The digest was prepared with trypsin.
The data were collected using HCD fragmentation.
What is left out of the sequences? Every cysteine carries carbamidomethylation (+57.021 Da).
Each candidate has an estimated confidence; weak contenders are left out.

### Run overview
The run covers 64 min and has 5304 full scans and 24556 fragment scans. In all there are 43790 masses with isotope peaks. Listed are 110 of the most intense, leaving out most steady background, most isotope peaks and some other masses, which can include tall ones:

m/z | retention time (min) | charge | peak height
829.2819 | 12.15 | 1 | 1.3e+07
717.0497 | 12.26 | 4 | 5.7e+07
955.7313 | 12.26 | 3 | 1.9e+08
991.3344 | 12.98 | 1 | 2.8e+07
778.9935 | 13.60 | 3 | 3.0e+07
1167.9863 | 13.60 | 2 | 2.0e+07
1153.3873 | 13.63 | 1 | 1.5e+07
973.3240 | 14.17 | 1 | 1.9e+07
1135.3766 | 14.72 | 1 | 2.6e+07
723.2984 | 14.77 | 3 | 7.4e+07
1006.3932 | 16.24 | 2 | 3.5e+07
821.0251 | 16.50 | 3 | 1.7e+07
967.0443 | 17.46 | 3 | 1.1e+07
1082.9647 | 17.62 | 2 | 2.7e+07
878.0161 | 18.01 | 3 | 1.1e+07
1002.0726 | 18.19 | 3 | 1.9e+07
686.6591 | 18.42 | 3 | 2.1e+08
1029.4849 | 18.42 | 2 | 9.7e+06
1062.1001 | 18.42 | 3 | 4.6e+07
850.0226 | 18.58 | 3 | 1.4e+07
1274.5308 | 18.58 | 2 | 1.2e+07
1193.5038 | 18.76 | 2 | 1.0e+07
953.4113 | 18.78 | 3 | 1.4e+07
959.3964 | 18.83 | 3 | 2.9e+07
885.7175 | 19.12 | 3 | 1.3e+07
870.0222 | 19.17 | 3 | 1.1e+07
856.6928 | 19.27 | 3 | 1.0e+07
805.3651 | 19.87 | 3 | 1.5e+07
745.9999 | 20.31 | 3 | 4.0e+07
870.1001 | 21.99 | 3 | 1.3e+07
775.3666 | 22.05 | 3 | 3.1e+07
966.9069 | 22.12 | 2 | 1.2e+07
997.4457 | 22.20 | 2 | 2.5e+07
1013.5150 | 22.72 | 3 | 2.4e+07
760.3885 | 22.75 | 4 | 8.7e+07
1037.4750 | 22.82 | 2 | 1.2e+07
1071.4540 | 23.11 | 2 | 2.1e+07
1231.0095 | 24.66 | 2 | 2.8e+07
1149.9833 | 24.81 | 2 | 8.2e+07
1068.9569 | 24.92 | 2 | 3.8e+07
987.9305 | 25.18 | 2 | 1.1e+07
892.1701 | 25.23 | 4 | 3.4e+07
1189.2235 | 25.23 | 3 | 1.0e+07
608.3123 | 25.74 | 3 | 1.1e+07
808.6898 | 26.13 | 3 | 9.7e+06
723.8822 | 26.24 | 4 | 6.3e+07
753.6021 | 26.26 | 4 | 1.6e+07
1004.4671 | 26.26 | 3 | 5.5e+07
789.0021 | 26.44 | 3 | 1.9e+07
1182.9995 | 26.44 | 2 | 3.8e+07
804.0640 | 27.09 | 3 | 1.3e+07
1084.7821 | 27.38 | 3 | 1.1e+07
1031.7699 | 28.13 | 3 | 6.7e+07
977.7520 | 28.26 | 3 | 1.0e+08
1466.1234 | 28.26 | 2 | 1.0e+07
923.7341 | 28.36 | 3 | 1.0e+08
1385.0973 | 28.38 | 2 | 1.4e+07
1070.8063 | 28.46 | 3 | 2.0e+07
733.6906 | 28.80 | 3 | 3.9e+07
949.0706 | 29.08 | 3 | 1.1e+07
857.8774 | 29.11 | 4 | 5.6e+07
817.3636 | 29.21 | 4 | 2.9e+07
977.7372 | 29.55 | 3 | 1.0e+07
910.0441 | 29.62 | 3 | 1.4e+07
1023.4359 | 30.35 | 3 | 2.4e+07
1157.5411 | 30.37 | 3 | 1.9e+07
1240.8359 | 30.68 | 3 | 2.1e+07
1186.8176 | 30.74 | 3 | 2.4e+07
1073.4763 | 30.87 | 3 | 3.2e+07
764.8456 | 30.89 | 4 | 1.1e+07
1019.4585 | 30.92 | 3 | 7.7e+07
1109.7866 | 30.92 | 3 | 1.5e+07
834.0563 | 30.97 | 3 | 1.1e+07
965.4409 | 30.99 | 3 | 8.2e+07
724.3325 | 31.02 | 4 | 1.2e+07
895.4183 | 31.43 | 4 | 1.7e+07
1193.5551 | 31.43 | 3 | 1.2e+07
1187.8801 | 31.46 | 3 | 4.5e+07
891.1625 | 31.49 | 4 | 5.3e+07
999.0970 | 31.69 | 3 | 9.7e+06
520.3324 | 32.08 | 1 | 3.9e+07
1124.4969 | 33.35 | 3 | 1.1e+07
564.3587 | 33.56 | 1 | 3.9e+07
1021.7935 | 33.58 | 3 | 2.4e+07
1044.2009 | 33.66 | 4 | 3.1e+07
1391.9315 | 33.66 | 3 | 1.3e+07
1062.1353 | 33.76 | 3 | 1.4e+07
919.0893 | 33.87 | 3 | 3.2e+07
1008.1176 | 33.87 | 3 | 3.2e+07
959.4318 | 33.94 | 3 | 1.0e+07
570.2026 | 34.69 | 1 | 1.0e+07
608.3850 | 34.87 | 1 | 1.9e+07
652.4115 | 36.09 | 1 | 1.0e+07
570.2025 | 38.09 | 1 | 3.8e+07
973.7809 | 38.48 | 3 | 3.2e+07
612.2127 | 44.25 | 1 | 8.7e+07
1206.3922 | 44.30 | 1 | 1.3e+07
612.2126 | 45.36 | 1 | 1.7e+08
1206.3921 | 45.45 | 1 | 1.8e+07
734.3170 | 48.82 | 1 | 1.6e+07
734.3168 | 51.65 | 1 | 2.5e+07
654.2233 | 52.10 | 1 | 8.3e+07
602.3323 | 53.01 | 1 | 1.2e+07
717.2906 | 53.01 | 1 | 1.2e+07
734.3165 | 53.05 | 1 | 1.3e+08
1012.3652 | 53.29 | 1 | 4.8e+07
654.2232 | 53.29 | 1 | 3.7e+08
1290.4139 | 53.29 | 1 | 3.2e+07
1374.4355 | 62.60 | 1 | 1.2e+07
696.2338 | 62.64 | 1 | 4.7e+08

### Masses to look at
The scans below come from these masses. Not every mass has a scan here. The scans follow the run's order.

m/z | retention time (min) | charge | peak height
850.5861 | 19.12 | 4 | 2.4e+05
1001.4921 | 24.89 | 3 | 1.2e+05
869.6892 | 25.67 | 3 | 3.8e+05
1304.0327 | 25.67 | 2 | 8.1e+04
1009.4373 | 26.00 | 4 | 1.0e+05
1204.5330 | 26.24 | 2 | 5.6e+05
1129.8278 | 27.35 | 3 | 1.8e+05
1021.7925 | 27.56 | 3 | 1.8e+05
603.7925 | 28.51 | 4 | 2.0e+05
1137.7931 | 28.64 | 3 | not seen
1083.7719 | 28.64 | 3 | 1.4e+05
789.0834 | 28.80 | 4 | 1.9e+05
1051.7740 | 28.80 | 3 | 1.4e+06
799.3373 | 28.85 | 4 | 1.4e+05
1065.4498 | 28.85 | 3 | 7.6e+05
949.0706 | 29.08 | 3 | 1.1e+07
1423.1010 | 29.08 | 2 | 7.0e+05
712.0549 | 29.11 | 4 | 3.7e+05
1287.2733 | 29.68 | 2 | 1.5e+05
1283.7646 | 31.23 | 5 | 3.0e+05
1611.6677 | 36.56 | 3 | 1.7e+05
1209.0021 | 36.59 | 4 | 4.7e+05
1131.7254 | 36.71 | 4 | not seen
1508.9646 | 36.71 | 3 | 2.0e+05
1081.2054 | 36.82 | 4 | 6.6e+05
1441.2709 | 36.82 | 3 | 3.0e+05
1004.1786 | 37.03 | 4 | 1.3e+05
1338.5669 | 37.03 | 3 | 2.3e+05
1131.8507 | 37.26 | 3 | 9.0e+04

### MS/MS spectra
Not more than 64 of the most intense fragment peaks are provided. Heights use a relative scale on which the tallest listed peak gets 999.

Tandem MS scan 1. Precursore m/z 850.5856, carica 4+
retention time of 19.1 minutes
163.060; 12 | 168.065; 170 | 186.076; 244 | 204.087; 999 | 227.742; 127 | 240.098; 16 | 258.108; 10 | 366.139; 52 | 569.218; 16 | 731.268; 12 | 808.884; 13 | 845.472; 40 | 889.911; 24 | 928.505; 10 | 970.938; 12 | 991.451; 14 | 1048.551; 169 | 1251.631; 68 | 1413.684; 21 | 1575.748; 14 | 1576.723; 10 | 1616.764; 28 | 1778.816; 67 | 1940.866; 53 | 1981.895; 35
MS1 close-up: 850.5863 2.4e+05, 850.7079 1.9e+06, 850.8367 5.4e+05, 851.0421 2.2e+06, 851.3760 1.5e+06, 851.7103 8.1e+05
Annotated peaks: b2 = 258.108; b2-H2O = 240.098
Candidate: EQECQQECQQESQQESQQESQQEQQGSS (0.60); alternatively none of these (0.40)

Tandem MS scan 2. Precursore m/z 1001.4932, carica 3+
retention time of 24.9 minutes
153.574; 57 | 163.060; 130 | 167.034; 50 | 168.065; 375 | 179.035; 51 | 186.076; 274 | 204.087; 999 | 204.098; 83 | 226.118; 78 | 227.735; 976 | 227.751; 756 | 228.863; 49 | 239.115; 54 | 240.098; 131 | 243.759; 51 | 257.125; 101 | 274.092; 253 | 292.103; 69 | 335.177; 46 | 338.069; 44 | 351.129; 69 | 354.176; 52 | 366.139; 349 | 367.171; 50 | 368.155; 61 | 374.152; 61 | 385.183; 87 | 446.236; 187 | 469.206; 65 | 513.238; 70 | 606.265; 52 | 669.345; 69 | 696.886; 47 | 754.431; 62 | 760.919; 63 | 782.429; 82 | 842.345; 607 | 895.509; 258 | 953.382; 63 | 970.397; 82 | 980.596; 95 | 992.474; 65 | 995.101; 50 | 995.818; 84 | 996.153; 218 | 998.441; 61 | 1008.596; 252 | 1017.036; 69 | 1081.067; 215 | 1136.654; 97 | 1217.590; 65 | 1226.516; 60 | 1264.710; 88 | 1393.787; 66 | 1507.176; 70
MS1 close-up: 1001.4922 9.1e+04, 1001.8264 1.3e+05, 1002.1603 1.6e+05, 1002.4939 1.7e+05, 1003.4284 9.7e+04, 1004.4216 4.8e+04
Annotated peaks: y3 = 374.152; y7 = 842.345; y8 = 970.397; y10 = 1226.516; b5 = 669.345; b5++ = 335.177; b6 = 782.429; b7 = 895.509; b8 = 1008.596; b9 = 1136.654; b10 = 1264.710; b11++ = 696.886; b12++ = 760.919; b16++ = 1017.036; b17++ = 1081.067; y8-NH3 = 953.382; a6 = 754.431; a8 = 980.596; precursor-NH3+++ = 995.818; internal QQP = 354.176; internal QQQ = 385.183; internal PQQN(deam) = 469.206; internal QQQQ = 513.238; internal PQQN(deam)H = 606.265; precursor-NH3+++ isotope = 996.153
Candidate: RQQQQLLIQQQQQQQQQPQQN(deam)HMS (0.85); alternatively RQQQQLLIQQQQQQQQQPQQ(deam)NHMS (0.05)
The site of the modification is ambiguous.

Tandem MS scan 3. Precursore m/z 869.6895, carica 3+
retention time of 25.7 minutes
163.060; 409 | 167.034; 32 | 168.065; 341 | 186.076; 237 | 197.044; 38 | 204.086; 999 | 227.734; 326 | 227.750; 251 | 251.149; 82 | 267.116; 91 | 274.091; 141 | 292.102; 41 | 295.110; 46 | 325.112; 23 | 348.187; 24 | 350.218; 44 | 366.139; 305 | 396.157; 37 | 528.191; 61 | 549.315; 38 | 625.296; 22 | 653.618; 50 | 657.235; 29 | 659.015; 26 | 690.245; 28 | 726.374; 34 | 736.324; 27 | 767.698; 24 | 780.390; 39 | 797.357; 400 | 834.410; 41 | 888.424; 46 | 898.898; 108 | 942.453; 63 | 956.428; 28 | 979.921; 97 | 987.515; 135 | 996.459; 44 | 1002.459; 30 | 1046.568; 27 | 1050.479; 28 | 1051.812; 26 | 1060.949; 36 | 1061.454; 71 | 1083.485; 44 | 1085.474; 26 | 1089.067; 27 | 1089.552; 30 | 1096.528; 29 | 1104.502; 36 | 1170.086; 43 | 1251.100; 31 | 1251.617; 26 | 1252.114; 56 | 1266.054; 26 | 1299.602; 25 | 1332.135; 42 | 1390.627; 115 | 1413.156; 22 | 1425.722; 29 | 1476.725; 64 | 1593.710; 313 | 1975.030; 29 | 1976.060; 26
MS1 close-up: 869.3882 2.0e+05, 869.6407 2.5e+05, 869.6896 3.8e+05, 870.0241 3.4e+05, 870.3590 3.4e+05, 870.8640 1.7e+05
Annotated peaks: y3 = 348.187; y5 = 625.296; y9 = 1096.528; b2 = 295.110; b3 = 396.157; y6-NH3 = 736.324; a2 = 267.116; HexNAc-2H2O = 168.065; HexNAc-H2O = 186.076; HexNAc = 204.086; HexHexNAc = 366.139; Hex2HexNAc = 528.191; Y3+++ = 653.618; Y1++ = 797.357; Y2++ = 898.898; Y3++ = 979.921; Y4++ = 1060.949; Y0 = 1390.627; Y1 = 1593.710; Y4++ isotope = 1061.454
Candidate: MYTLEQYNNSK with an N-glycan of about 1216 Da, composition not settled (0.90)

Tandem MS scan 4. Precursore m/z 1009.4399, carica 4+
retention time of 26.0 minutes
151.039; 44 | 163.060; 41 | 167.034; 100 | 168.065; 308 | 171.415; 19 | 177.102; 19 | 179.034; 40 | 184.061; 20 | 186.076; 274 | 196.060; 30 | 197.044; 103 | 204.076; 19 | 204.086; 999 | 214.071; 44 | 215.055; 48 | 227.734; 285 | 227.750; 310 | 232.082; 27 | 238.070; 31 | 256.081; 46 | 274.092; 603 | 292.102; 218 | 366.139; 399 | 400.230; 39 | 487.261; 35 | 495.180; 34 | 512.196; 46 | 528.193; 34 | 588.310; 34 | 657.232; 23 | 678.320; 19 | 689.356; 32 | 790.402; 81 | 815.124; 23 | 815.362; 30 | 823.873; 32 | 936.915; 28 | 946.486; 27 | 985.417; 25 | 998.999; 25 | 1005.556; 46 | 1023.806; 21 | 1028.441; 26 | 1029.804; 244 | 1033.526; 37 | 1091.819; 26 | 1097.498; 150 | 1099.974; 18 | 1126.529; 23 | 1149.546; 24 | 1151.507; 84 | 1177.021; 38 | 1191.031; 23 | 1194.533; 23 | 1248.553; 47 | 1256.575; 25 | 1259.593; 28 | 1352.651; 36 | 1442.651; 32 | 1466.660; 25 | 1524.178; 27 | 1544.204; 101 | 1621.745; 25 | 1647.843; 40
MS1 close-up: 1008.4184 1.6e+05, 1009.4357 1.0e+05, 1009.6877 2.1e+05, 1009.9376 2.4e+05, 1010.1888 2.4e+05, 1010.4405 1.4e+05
Annotated peaks: none
Candidate: not identified

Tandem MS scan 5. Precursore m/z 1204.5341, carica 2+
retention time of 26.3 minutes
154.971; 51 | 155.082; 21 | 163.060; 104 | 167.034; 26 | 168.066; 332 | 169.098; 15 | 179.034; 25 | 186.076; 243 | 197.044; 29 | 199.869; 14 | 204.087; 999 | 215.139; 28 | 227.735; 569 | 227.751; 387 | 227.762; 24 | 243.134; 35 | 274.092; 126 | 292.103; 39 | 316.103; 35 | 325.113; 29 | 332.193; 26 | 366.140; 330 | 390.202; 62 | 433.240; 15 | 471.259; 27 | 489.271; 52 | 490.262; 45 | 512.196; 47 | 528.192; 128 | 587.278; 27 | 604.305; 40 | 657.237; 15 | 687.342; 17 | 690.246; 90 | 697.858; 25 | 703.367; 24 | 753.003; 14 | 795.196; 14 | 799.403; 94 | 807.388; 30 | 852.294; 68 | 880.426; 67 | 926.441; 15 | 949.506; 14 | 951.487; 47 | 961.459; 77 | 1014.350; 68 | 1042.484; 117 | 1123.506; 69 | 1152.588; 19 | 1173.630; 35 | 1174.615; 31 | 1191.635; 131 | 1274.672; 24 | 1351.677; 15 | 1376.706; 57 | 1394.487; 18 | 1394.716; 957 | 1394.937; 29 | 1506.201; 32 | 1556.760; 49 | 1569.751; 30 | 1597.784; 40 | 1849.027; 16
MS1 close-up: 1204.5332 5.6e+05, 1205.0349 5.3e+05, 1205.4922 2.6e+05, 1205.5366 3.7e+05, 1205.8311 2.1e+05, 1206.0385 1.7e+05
Annotated peaks: y3 = 332.193; y4 = 433.240; y5 = 490.262; y6 = 604.305; y7 = 703.367; y9 = 949.506; b2 = 243.134; b3 = 390.202; b4 = 489.271; y6-NH3 = 587.278; b4-H2O = 471.259; a2 = 215.139; HexNAc-2H2O = 168.066; HexNAc-H2O = 186.076; HexNAc = 204.087; HexHexNAc = 366.140; Hex2HexNAc = 528.192; Y1++ = 697.858; Y2++ = 799.403; Y3++ = 880.426; Y4++ = 961.459; Y5++ = 1042.484; Y0 = 1191.635; Y1 = 1394.716; Y2 = 1597.784
Candidate: EIFVVNGTQGK, glycosylated (about 1216 Da of glycan, composition uncertain) (0.90)

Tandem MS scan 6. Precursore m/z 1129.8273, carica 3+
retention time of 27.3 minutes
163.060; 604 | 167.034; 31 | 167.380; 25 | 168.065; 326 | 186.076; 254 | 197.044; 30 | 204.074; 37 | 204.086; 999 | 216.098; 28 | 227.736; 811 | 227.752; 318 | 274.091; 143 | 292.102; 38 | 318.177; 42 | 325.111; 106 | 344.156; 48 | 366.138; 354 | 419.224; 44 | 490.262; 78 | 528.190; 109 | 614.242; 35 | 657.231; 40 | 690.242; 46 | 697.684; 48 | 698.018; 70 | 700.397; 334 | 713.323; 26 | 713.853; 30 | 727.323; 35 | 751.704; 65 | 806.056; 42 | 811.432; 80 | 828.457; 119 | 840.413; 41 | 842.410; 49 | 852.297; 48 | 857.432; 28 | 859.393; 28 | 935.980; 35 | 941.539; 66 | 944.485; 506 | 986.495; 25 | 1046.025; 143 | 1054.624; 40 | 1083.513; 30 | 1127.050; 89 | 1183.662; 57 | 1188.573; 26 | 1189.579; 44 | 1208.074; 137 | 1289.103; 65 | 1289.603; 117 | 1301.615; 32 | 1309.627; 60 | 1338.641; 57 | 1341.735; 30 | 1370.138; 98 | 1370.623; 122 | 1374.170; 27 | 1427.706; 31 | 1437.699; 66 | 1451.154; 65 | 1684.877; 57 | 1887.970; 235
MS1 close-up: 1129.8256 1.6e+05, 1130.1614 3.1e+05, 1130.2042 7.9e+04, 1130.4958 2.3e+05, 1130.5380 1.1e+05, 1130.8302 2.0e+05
Annotated peaks: y3 = 318.177; y4 = 419.224; y5 = 490.262; y7 = 700.397; y8 = 828.457; y9 = 941.539; y10 = 1054.624; y11 = 1183.662; y13 = 1341.735; b2 = 216.098; b3 = 344.156; b8 = 857.432; y8-NH3 = 811.432; b6-NH3 = 614.242; b7-NH3 = 727.323; b8-NH3 = 840.413; HexNAc-2H2O = 168.065; HexNAc-H2O = 186.076; HexNAc = 204.086; HexHexNAc = 366.138; Hex2HexNAc = 528.190; Y2+++ = 697.684; Y3+++ = 751.704; Y1++ = 944.485; Y2++ = 1046.025; Y3++ = 1127.050; Y4++ = 1208.074; Y5++ = 1289.103; Y0 = 1684.877; Y1 = 1887.970; Y2+++ isotope = 698.018; Y5++ isotope = 1289.603
Candidate: TNQSAELIQPIATNGK carrying about 1703 Da of N-glycan of unsettled composition (0.90)

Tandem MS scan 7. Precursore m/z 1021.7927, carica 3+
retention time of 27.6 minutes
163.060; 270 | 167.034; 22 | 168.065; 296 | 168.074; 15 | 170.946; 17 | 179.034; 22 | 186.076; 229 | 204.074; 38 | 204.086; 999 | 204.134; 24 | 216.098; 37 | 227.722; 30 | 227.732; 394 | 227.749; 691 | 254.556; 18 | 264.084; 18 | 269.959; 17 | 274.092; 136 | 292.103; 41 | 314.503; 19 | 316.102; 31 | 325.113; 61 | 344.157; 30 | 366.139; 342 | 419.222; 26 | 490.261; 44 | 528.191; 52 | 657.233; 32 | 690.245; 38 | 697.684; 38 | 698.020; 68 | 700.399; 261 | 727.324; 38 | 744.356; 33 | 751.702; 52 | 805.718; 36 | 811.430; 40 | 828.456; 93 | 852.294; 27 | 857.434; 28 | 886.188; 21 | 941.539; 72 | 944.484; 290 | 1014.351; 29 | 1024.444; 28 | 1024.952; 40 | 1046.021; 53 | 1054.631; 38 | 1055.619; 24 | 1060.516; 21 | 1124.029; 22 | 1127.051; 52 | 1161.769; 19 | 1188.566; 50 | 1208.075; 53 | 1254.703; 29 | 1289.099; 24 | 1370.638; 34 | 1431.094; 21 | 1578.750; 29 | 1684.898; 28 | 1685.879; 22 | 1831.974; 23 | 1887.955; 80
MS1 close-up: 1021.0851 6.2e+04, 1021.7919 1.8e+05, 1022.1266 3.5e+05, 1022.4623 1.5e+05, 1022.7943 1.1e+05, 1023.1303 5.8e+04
Annotated peaks: y2 = 204.134; y4 = 419.222; y5 = 490.261; y7 = 700.399; y8 = 828.456; y9 = 941.539; y10 = 1054.631; y12 = 1254.703; b2 = 216.098; b3 = 344.157; b7 = 744.356; b8 = 857.434; y8-NH3 = 811.430; b7-NH3 = 727.324; HexNAc-2H2O = 168.065; HexNAc-H2O = 186.076; HexNAc = 204.086; HexHexNAc = 366.139; Hex2HexNAc = 528.191; Y2+++ = 697.684; Y3+++ = 751.702; Y4+++ = 805.718; Y1++ = 944.484; Y2++ = 1046.021; Y3++ = 1127.051; Y4++ = 1208.075; Y5++ = 1289.099; Y0 = 1684.898; Y1 = 1887.955; Y2+++ isotope = 698.020
Candidate: TNQSAELIQPIATNGK plus an N-glycan near 1378 Da; its composition is open (0.90)

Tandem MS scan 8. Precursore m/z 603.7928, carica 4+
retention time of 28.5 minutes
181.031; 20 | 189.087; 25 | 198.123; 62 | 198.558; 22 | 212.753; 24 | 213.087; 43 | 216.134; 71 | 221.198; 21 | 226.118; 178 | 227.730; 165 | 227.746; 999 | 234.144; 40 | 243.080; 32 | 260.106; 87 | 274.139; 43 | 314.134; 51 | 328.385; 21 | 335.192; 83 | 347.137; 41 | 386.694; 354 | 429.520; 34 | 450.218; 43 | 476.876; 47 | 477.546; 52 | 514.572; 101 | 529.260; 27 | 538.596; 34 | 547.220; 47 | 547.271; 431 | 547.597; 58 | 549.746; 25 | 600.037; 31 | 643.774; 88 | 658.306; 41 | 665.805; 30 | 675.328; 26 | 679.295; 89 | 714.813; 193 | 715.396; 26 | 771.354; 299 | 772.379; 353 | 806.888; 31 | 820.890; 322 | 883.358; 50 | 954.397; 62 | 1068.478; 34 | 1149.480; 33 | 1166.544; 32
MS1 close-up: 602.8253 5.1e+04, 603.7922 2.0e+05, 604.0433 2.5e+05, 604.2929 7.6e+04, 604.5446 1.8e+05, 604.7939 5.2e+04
Annotated peaks: y2 = 234.144; y3 = 335.192; y4 = 450.218; y5 = 547.271; y5++ = 274.139; y6 = 675.328; y7 = 772.379; y7++ = 386.694; b2 = 260.106; b3 = 347.137; b10 = 1149.480; b11++ = 643.774; b11+++ = 429.520; b12++ = 679.295; b13++ = 714.813; b13+++ = 476.876; b14++ = 771.354; b14+++ = 514.572; b15++ = 820.890; b15+++ = 547.597; y2-H2O = 216.134; y5-H2O = 529.260; y6-NH3 = 658.306; b2-NH3 = 243.080; internal TS = 189.087; internal PQ-CO = 198.123; internal PD = 213.087; internal PQ = 226.118; internal PDT = 314.134
Candidate: MQSKPGEDFEHAALVPQPDTSK (0.99)

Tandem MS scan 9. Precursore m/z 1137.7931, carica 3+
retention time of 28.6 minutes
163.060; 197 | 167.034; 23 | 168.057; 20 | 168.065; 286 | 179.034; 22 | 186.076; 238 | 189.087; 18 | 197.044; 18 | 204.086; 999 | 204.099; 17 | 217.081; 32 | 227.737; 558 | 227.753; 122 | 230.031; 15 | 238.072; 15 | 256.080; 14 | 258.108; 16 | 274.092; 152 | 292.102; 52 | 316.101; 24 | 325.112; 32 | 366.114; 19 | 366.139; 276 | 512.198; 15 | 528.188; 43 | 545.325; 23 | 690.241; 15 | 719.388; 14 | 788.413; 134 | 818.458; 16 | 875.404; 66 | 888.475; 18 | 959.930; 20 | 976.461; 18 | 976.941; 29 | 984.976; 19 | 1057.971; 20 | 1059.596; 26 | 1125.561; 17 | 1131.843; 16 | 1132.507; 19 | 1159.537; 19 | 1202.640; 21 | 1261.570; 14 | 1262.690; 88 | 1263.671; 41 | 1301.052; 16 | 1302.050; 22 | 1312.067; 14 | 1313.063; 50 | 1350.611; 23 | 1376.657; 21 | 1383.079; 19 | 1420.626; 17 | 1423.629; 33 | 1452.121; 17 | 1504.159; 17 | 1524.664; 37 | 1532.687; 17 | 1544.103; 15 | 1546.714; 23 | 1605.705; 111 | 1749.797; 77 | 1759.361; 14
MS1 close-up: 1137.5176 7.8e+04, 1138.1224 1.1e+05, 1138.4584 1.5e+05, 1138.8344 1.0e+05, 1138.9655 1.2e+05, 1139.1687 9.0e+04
Annotated peaks: y5 = 545.325; y7 = 719.388; y8 = 818.458; y10 = 1125.561; HexNAc-2H2O = 168.065; HexNAc-H2O = 186.076; HexNAc = 204.086; HexHexNAc = 366.139; Hex2HexNAc = 528.188; Y1++ = 875.404; Y2++ = 976.941; Y3++ = 1057.971; Y0 = 1546.714; Y1 = 1749.797
Candidate: GNYSCFVSSPSITK with an N-glycan of about 1865 Da, composition not settled (0.90)

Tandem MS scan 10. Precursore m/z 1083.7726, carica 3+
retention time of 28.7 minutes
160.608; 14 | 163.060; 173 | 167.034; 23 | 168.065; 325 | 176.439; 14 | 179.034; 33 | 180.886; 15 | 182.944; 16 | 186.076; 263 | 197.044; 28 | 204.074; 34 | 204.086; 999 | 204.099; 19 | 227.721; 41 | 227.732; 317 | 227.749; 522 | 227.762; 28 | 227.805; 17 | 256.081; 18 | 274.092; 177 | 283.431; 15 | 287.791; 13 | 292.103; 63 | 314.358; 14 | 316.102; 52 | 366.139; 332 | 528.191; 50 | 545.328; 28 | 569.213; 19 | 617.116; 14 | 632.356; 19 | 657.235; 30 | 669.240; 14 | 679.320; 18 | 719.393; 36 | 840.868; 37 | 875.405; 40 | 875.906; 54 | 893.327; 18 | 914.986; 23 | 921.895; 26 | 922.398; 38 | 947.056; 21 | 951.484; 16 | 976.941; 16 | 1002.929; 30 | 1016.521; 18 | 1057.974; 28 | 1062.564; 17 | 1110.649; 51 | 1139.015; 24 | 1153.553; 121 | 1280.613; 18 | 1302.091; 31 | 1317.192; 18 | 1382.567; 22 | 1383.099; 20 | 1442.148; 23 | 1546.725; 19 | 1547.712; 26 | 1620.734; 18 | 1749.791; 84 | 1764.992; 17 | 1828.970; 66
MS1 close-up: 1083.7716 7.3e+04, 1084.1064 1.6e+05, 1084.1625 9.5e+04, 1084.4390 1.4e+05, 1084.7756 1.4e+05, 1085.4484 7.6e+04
Annotated peaks: y5 = 545.328; y6 = 632.356; y7 = 719.393; y12-H2O++ = 679.320; HexNAc-2H2O = 168.065; HexNAc-H2O = 186.076; HexNAc = 204.086; HexHexNAc = 366.139; Hex2HexNAc = 528.191; Y1++ = 875.405; Y2++ = 976.941; Y3++ = 1057.974; Y4++ = 1139.015; Y0 = 1546.725; Y1 = 1749.791; Y1++ isotope = 875.906
Candidate: GNYSCFVSSPSITK plus an N-glycan near 1703 Da; its composition is open (0.90)

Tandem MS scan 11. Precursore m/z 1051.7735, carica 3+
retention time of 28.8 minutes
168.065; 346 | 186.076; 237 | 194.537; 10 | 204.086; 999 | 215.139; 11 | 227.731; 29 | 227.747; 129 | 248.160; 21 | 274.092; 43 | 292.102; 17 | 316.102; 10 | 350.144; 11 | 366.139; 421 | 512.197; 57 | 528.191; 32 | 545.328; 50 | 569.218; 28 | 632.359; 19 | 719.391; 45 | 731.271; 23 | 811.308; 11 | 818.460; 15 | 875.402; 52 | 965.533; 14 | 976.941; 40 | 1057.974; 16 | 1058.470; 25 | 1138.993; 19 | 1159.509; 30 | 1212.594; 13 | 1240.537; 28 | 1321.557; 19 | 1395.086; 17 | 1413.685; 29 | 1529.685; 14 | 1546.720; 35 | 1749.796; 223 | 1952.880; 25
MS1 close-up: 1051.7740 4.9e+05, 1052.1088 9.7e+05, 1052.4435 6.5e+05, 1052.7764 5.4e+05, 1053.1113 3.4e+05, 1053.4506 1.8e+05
Annotated peaks: y2 = 248.160; y5 = 545.328; y6 = 632.359; y7 = 719.391; y8 = 818.460; y9 = 965.533; y11 = 1212.594; b7-NH3 = 811.308; HexNAc-2H2O = 168.065; HexNAc-H2O = 186.076; HexNAc = 204.086; HexHexNAc = 366.139; HexHexNAcFuc = 512.197; Hex2HexNAc = 528.191; Y1++ = 875.402; Y2++ = 976.941; Y3++ = 1057.974; Y4++ = 1138.993; Y0 = 1546.720; Y1 = 1749.796; Y2 = 1952.880; internal IT = 215.139; Y3++ isotope = 1058.470
Candidate: GNYSCFVSSPSITK plus an N-glycan near 1607 Da; its composition is open (0.90)

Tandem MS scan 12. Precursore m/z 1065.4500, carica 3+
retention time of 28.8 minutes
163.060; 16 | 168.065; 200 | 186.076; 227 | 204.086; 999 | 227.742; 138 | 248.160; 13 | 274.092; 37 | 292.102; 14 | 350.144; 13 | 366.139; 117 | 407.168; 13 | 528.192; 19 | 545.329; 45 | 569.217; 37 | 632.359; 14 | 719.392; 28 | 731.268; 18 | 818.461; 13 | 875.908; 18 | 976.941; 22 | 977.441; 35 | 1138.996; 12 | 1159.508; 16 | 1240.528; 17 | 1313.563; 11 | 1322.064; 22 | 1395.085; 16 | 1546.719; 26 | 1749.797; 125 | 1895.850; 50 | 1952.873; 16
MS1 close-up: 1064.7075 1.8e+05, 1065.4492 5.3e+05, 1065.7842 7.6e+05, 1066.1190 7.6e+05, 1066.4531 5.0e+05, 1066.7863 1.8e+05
Annotated peaks: y2 = 248.160; y5 = 545.329; y6 = 632.359; y7 = 719.392; y8 = 818.461; HexNAc-2H2O = 168.065; HexNAc-H2O = 186.076; HexNAc = 204.086; HexHexNAc = 366.139; Hex2HexNAc = 528.192; Y2++ = 976.941; Y4++ = 1138.996; Y0 = 1546.719; Y1 = 1749.797; Y1+Fuc = 1895.850; Y2 = 1952.873; Y2++ isotope = 977.441
Candidate: GNYSCFVSSPSITK carrying about 1648 Da of N-glycan of unsettled composition (0.90)

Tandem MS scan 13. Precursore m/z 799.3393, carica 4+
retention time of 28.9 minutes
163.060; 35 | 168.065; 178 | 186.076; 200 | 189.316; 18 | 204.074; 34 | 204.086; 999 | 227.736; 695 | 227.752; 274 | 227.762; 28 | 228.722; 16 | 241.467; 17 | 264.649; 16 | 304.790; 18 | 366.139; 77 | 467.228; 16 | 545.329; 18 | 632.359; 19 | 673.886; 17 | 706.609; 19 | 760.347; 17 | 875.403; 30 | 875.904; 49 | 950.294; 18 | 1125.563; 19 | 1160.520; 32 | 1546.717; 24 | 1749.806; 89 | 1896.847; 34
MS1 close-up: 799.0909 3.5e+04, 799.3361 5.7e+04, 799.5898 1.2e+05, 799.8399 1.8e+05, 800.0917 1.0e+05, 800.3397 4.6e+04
Annotated peaks: y5 = 545.329; y6 = 632.359; y10 = 1125.563; HexNAc-2H2O = 168.065; HexNAc-H2O = 186.076; HexNAc = 204.086; HexHexNAc = 366.139; Y1++ = 875.403; Y0 = 1546.717; Y1 = 1749.806; Y1++ isotope = 875.904
Candidate: GNYSCFVSSPSITK with an N-glycan of about 1648 Da, composition not settled (0.90)

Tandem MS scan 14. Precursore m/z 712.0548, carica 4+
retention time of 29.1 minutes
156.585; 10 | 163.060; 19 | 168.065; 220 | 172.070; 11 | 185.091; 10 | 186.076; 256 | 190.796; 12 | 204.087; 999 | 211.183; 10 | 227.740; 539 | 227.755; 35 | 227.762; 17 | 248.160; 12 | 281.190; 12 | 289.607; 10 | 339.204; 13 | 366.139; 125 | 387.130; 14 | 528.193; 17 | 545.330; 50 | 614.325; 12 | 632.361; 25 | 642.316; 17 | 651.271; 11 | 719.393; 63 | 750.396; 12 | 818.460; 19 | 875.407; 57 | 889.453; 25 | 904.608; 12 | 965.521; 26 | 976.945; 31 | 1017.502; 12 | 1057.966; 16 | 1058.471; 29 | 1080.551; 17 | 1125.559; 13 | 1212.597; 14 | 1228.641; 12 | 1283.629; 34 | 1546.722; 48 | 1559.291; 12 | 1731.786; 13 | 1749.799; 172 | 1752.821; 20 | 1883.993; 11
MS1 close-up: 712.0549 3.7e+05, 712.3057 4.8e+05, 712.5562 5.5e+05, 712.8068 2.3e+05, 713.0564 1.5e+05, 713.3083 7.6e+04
Annotated peaks: y2 = 248.160; y5 = 545.330; y6 = 632.361; y7 = 719.393; y8 = 818.460; y9 = 965.521; y10 = 1125.559; y11 = 1212.597; b2 = 172.070; HexNAc-2H2O = 168.065; HexNAc-H2O = 186.076; HexNAc = 204.087; HexHexNAc = 366.139; Hex2HexNAc = 528.193; Y1++ = 875.407; Y2++ = 976.945; Y3++ = 1057.966; Y0 = 1546.722; Y1 = 1749.799; internal SP = 185.091; Y3++ isotope = 1058.471
Candidate: GN(HexNAc4Hex3)YSCFVSSPSITK (0.90)

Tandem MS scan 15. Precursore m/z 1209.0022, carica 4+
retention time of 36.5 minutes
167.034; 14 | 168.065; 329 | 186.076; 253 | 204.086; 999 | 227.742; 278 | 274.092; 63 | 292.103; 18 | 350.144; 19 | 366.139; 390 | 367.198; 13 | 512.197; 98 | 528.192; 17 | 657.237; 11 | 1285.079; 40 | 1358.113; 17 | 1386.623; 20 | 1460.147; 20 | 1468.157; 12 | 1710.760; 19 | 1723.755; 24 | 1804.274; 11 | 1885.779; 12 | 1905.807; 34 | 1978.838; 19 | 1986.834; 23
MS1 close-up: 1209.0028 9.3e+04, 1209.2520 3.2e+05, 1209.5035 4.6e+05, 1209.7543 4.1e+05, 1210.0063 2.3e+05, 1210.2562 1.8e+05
Annotated peaks: none
Candidate: unassigned

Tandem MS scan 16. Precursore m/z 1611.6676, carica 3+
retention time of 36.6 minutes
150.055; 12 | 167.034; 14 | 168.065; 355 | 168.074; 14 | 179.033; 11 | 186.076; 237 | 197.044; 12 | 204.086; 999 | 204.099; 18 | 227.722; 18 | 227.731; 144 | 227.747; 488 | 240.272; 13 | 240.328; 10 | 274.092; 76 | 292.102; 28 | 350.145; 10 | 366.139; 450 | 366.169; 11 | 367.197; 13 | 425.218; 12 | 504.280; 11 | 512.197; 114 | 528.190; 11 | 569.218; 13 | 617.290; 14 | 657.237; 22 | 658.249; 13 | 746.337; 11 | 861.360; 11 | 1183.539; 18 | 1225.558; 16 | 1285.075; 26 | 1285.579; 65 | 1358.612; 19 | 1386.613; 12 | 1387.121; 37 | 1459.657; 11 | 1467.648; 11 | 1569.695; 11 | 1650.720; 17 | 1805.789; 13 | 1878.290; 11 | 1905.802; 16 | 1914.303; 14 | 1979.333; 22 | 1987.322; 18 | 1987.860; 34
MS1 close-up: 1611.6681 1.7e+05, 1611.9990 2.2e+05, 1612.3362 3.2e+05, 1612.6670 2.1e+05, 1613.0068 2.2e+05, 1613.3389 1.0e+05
Annotated peaks: y3 = 367.197; y5 = 617.290; y6 = 746.337; y7 = 861.360; b4 = 504.280; HexNAc-2H2O = 168.065; HexNAc-H2O = 186.076; HexNAc = 204.086; NeuAc-H2O = 274.092; NeuAc = 292.102; HexHexNAc = 366.139; HexHexNAcFuc = 512.197; Hex2HexNAc = 528.190; HexHexNAcNeuAc = 657.237; Y0++ = 1183.539; Y1++ = 1285.075; Y2++ = 1386.613; Y2+Fuc++ = 1459.657; Y3++ = 1467.648; Y1++ isotope = 1285.579; Y2++ isotope = 1387.121
Candidate: FKLDWLGN(HexNAc6Hex5Fuc1NeuAc1)CSGLNDESYGYK via the M+1 peak (0.90)

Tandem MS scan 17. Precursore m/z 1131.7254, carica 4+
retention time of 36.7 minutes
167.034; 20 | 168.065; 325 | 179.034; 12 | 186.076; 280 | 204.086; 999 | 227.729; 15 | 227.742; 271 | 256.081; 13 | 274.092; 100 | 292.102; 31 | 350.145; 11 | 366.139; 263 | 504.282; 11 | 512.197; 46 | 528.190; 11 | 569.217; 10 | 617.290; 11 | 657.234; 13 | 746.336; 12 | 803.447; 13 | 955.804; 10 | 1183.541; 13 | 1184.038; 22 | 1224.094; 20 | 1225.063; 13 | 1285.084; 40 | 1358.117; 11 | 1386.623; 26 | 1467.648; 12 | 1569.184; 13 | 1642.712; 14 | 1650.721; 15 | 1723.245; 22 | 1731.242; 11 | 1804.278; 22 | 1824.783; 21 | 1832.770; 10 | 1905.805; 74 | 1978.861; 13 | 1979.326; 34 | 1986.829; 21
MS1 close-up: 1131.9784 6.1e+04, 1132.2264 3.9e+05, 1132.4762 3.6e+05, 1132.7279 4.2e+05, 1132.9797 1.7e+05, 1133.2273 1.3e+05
Annotated peaks: y5 = 617.290; y6 = 746.336; b4 = 504.282; b6 = 803.447; HexNAc-2H2O = 168.065; HexNAc-H2O = 186.076; HexNAc = 204.086; NeuAc-H2O = 274.092; NeuAc = 292.102; HexHexNAc = 366.139; Hex2HexNAc = 528.190; HexHexNAcNeuAc = 657.234; Y0++ = 1183.541; Y1++ = 1285.084; Y2++ = 1386.623; Y3++ = 1467.648; Y0++ isotope = 1184.038
Candidate: FKLDWLGNCSGLNDESYGYK with an N-glycan of about 2158 Da, composition not settled (0.90)

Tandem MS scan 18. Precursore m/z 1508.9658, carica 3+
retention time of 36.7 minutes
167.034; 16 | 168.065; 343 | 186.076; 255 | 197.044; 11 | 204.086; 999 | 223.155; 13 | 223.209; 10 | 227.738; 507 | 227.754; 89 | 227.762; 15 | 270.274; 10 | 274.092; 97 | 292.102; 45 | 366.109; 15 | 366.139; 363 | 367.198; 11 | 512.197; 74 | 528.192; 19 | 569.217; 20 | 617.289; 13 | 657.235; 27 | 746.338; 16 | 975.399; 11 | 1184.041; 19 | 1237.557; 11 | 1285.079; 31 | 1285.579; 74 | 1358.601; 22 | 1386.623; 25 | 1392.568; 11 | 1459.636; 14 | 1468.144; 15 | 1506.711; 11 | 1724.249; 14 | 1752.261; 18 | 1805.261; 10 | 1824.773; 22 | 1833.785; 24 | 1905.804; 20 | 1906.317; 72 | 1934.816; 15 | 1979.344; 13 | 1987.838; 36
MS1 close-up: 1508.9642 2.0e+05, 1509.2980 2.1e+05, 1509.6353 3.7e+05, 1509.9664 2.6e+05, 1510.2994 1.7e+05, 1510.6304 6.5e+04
Annotated peaks: y3 = 367.198; y5 = 617.289; y6 = 746.338; y8 = 975.399; y12 = 1392.568; HexNAc-2H2O = 168.065; HexNAc-H2O = 186.076; HexNAc = 204.086; HexHexNAc = 366.139; HexHexNAcFuc = 512.197; Hex2HexNAc = 528.192; Y1++ = 1285.079; Y2++ = 1386.623; Y2+Fuc++ = 1459.636; Y1++ isotope = 1285.579
Candidate: FKLDWLGNCSGLNDESYGYK with an N-glycan of about 2159 Da, composition not settled (0.90)

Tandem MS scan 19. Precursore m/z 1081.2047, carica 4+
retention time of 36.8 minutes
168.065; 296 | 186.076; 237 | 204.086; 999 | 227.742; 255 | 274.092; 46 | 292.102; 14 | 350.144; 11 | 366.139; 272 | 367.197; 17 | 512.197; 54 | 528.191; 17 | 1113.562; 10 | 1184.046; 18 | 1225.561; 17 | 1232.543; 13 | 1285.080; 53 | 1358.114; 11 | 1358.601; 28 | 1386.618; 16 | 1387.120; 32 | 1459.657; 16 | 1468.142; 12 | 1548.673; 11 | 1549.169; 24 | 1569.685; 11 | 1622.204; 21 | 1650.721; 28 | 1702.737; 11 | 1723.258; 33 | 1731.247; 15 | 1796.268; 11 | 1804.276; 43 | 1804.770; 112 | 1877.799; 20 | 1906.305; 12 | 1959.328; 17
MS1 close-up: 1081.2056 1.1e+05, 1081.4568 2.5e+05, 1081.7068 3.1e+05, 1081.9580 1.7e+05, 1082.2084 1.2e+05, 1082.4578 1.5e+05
Annotated peaks: none
Candidate: unidentified

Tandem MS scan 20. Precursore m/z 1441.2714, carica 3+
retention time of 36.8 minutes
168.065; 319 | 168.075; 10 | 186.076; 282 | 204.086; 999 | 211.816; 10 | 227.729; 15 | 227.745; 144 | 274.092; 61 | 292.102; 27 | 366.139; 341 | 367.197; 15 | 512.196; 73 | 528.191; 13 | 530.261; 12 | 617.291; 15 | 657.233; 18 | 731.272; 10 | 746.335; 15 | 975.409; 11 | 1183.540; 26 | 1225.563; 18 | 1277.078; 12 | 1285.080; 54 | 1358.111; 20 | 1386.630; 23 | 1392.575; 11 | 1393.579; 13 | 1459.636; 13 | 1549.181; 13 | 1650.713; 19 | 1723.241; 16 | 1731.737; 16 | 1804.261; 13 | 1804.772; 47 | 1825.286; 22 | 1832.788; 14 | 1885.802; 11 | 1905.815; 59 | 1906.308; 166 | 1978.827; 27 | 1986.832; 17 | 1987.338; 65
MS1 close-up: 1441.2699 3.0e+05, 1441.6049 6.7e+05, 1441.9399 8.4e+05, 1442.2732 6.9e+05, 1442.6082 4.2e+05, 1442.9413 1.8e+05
Annotated peaks: y3 = 367.197; y4 = 530.261; y5 = 617.291; y6 = 746.335; y8 = 975.409; y12 = 1392.575; HexNAc-2H2O = 168.065; HexNAc-H2O = 186.076; HexNAc = 204.086; HexHexNAc = 366.139; HexHexNAcFuc = 512.196; Hex2HexNAc = 528.191; Y0++ = 1183.540; Y1++ = 1285.080; Y1+Fuc++ = 1358.111; Y2++ = 1386.630; y12 isotope = 1393.579
Candidate: FKLDWLGNCSGLNDESYGYK, glycosylated (about 1956 Da of glycan, composition uncertain) (0.90)

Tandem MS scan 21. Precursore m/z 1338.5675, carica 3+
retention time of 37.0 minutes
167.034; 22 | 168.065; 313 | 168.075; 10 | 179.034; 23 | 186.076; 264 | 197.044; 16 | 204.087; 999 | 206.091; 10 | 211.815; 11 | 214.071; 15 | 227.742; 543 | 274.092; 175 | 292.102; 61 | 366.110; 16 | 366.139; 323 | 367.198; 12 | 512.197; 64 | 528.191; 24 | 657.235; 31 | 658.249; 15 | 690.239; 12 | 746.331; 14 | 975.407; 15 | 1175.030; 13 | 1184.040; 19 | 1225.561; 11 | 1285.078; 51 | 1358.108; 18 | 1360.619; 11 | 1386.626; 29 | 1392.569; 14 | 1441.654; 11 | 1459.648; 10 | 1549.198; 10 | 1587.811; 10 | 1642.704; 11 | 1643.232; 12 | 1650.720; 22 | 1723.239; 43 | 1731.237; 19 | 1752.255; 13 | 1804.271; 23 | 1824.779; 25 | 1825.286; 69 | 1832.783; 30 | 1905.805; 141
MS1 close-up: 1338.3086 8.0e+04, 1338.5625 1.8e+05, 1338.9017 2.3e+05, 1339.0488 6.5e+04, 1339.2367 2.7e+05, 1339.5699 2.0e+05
Annotated peaks: y3 = 367.198; y6 = 746.331; y8 = 975.407; y12 = 1392.569; HexNAc-2H2O = 168.065; HexNAc-H2O = 186.076; HexNAc = 204.087; HexHexNAc = 366.139; HexHexNAcFuc = 512.197; Hex2HexNAc = 528.191; Y1++ = 1285.078; Y1+Fuc++ = 1358.108; Y2++ = 1386.626; Y2+Fuc++ = 1459.648
Candidate: FKLDWLGNCSGLNDESYGYK, glycosylated (about 1648 Da of glycan, composition uncertain) (0.90)

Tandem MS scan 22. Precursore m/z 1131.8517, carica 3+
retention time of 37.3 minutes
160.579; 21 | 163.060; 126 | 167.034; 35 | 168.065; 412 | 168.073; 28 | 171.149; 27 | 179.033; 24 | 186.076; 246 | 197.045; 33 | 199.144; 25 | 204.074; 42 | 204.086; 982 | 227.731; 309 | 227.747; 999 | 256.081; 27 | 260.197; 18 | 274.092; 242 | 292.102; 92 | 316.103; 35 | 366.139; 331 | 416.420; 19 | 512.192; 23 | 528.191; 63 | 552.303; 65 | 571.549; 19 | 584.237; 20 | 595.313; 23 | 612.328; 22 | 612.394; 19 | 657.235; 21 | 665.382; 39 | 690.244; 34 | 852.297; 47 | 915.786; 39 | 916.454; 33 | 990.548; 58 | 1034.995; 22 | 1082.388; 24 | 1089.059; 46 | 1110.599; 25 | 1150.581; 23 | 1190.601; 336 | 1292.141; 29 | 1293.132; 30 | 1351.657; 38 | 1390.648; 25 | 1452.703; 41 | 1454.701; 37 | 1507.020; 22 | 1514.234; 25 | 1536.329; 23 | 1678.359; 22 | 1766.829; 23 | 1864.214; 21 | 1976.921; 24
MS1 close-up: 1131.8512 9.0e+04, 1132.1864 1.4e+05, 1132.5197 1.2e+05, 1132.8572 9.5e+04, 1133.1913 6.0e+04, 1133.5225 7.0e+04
Annotated peaks: y2 = 260.197; y4 = 552.303; y5 = 665.382; y8 = 990.548; y9 = 1150.581; y11 = 1351.657; y12 = 1452.703; b2 = 199.144; b6 = 612.328; b6-NH3 = 595.313; a2 = 171.149; HexNAc-2H2O = 168.065; HexNAc-H2O = 186.076; HexNAc = 204.086; HexHexNAc = 366.139; Hex2HexNAc = 528.191; Y3+++ = 915.786; Y0++ = 1089.059; Y1++ = 1190.601; Y2++ = 1292.141
Candidate: VVLGENLTSNCPEVIYEIK plus an N-glycan near 1216 Da; its composition is open (0.90)

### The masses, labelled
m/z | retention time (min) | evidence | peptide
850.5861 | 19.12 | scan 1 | EQECQQECQQESQQESQQESQQEQQGSS (uncertain)
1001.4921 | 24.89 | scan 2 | RQQQQLLIQQQQQQQQQPQQN(deam)HMS (site uncertain)
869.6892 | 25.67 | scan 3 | MYTLEQYNNSK carrying about 1216 Da of N-glycan of unsettled composition
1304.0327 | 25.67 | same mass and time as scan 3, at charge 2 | MYTLEQYNNSK carrying about 1216 Da of N-glycan of unsettled composition
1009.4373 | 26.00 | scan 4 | unknown
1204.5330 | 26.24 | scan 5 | EIFVVNGTQGK with an N-glycan of about 1216 Da, composition not settled
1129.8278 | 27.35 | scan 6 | TNQSAELIQPIATNGK, glycosylated (about 1703 Da of glycan, composition uncertain)
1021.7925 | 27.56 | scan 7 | TNQSAELIQPIATNGK, glycosylated (about 1378 Da of glycan, composition uncertain)
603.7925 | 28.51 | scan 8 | MQSKPGEDFEHAALVPQPDTSK
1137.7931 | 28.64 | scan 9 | GNYSCFVSSPSITK plus an N-glycan near 1865 Da; its composition is open
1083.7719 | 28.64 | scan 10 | GNYSCFVSSPSITK, glycosylated (about 1703 Da of glycan, composition uncertain)
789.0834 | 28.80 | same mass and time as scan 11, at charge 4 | GNYSCFVSSPSITK plus an N-glycan near 1607 Da; its composition is open
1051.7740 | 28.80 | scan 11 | GNYSCFVSSPSITK, glycosylated (about 1607 Da of glycan, composition uncertain)
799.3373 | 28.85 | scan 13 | GNYSCFVSSPSITK carrying about 1648 Da of N-glycan of unsettled composition
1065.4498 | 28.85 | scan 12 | GNYSCFVSSPSITK with an N-glycan of about 1648 Da, composition not settled
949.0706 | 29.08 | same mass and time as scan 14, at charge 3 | GN(HexNAc4Hex3)YSCFVSSPSITK
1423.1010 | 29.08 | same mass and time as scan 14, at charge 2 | GN(HexNAc4Hex3)YSCFVSSPSITK
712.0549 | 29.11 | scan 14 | GN(HexNAc4Hex3)YSCFVSSPSITK
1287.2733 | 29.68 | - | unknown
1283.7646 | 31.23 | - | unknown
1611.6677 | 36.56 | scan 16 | FKLDWLGN(HexNAc6Hex5Fuc1NeuAc1)CSGLNDESYGYK via the M+1 peak
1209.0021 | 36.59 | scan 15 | unknown
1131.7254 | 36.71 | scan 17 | FKLDWLGNCSGLNDESYGYK, glycosylated (about 2158 Da of glycan, composition uncertain)
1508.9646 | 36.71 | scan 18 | FKLDWLGNCSGLNDESYGYK with an N-glycan of about 2159 Da, composition not settled
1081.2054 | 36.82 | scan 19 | unknown
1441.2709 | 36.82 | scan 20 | FKLDWLGNCSGLNDESYGYK carrying about 1956 Da of N-glycan of unsettled composition
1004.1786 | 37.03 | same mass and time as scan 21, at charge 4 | FKLDWLGNCSGLNDESYGYK with an N-glycan of about 1648 Da, composition not settled
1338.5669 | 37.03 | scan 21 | FKLDWLGNCSGLNDESYGYK plus an N-glycan near 1648 Da; its composition is open
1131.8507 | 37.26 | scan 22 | VVLGENLTSNCPEVIYEIK carrying about 1216 Da of N-glycan of unsettled composition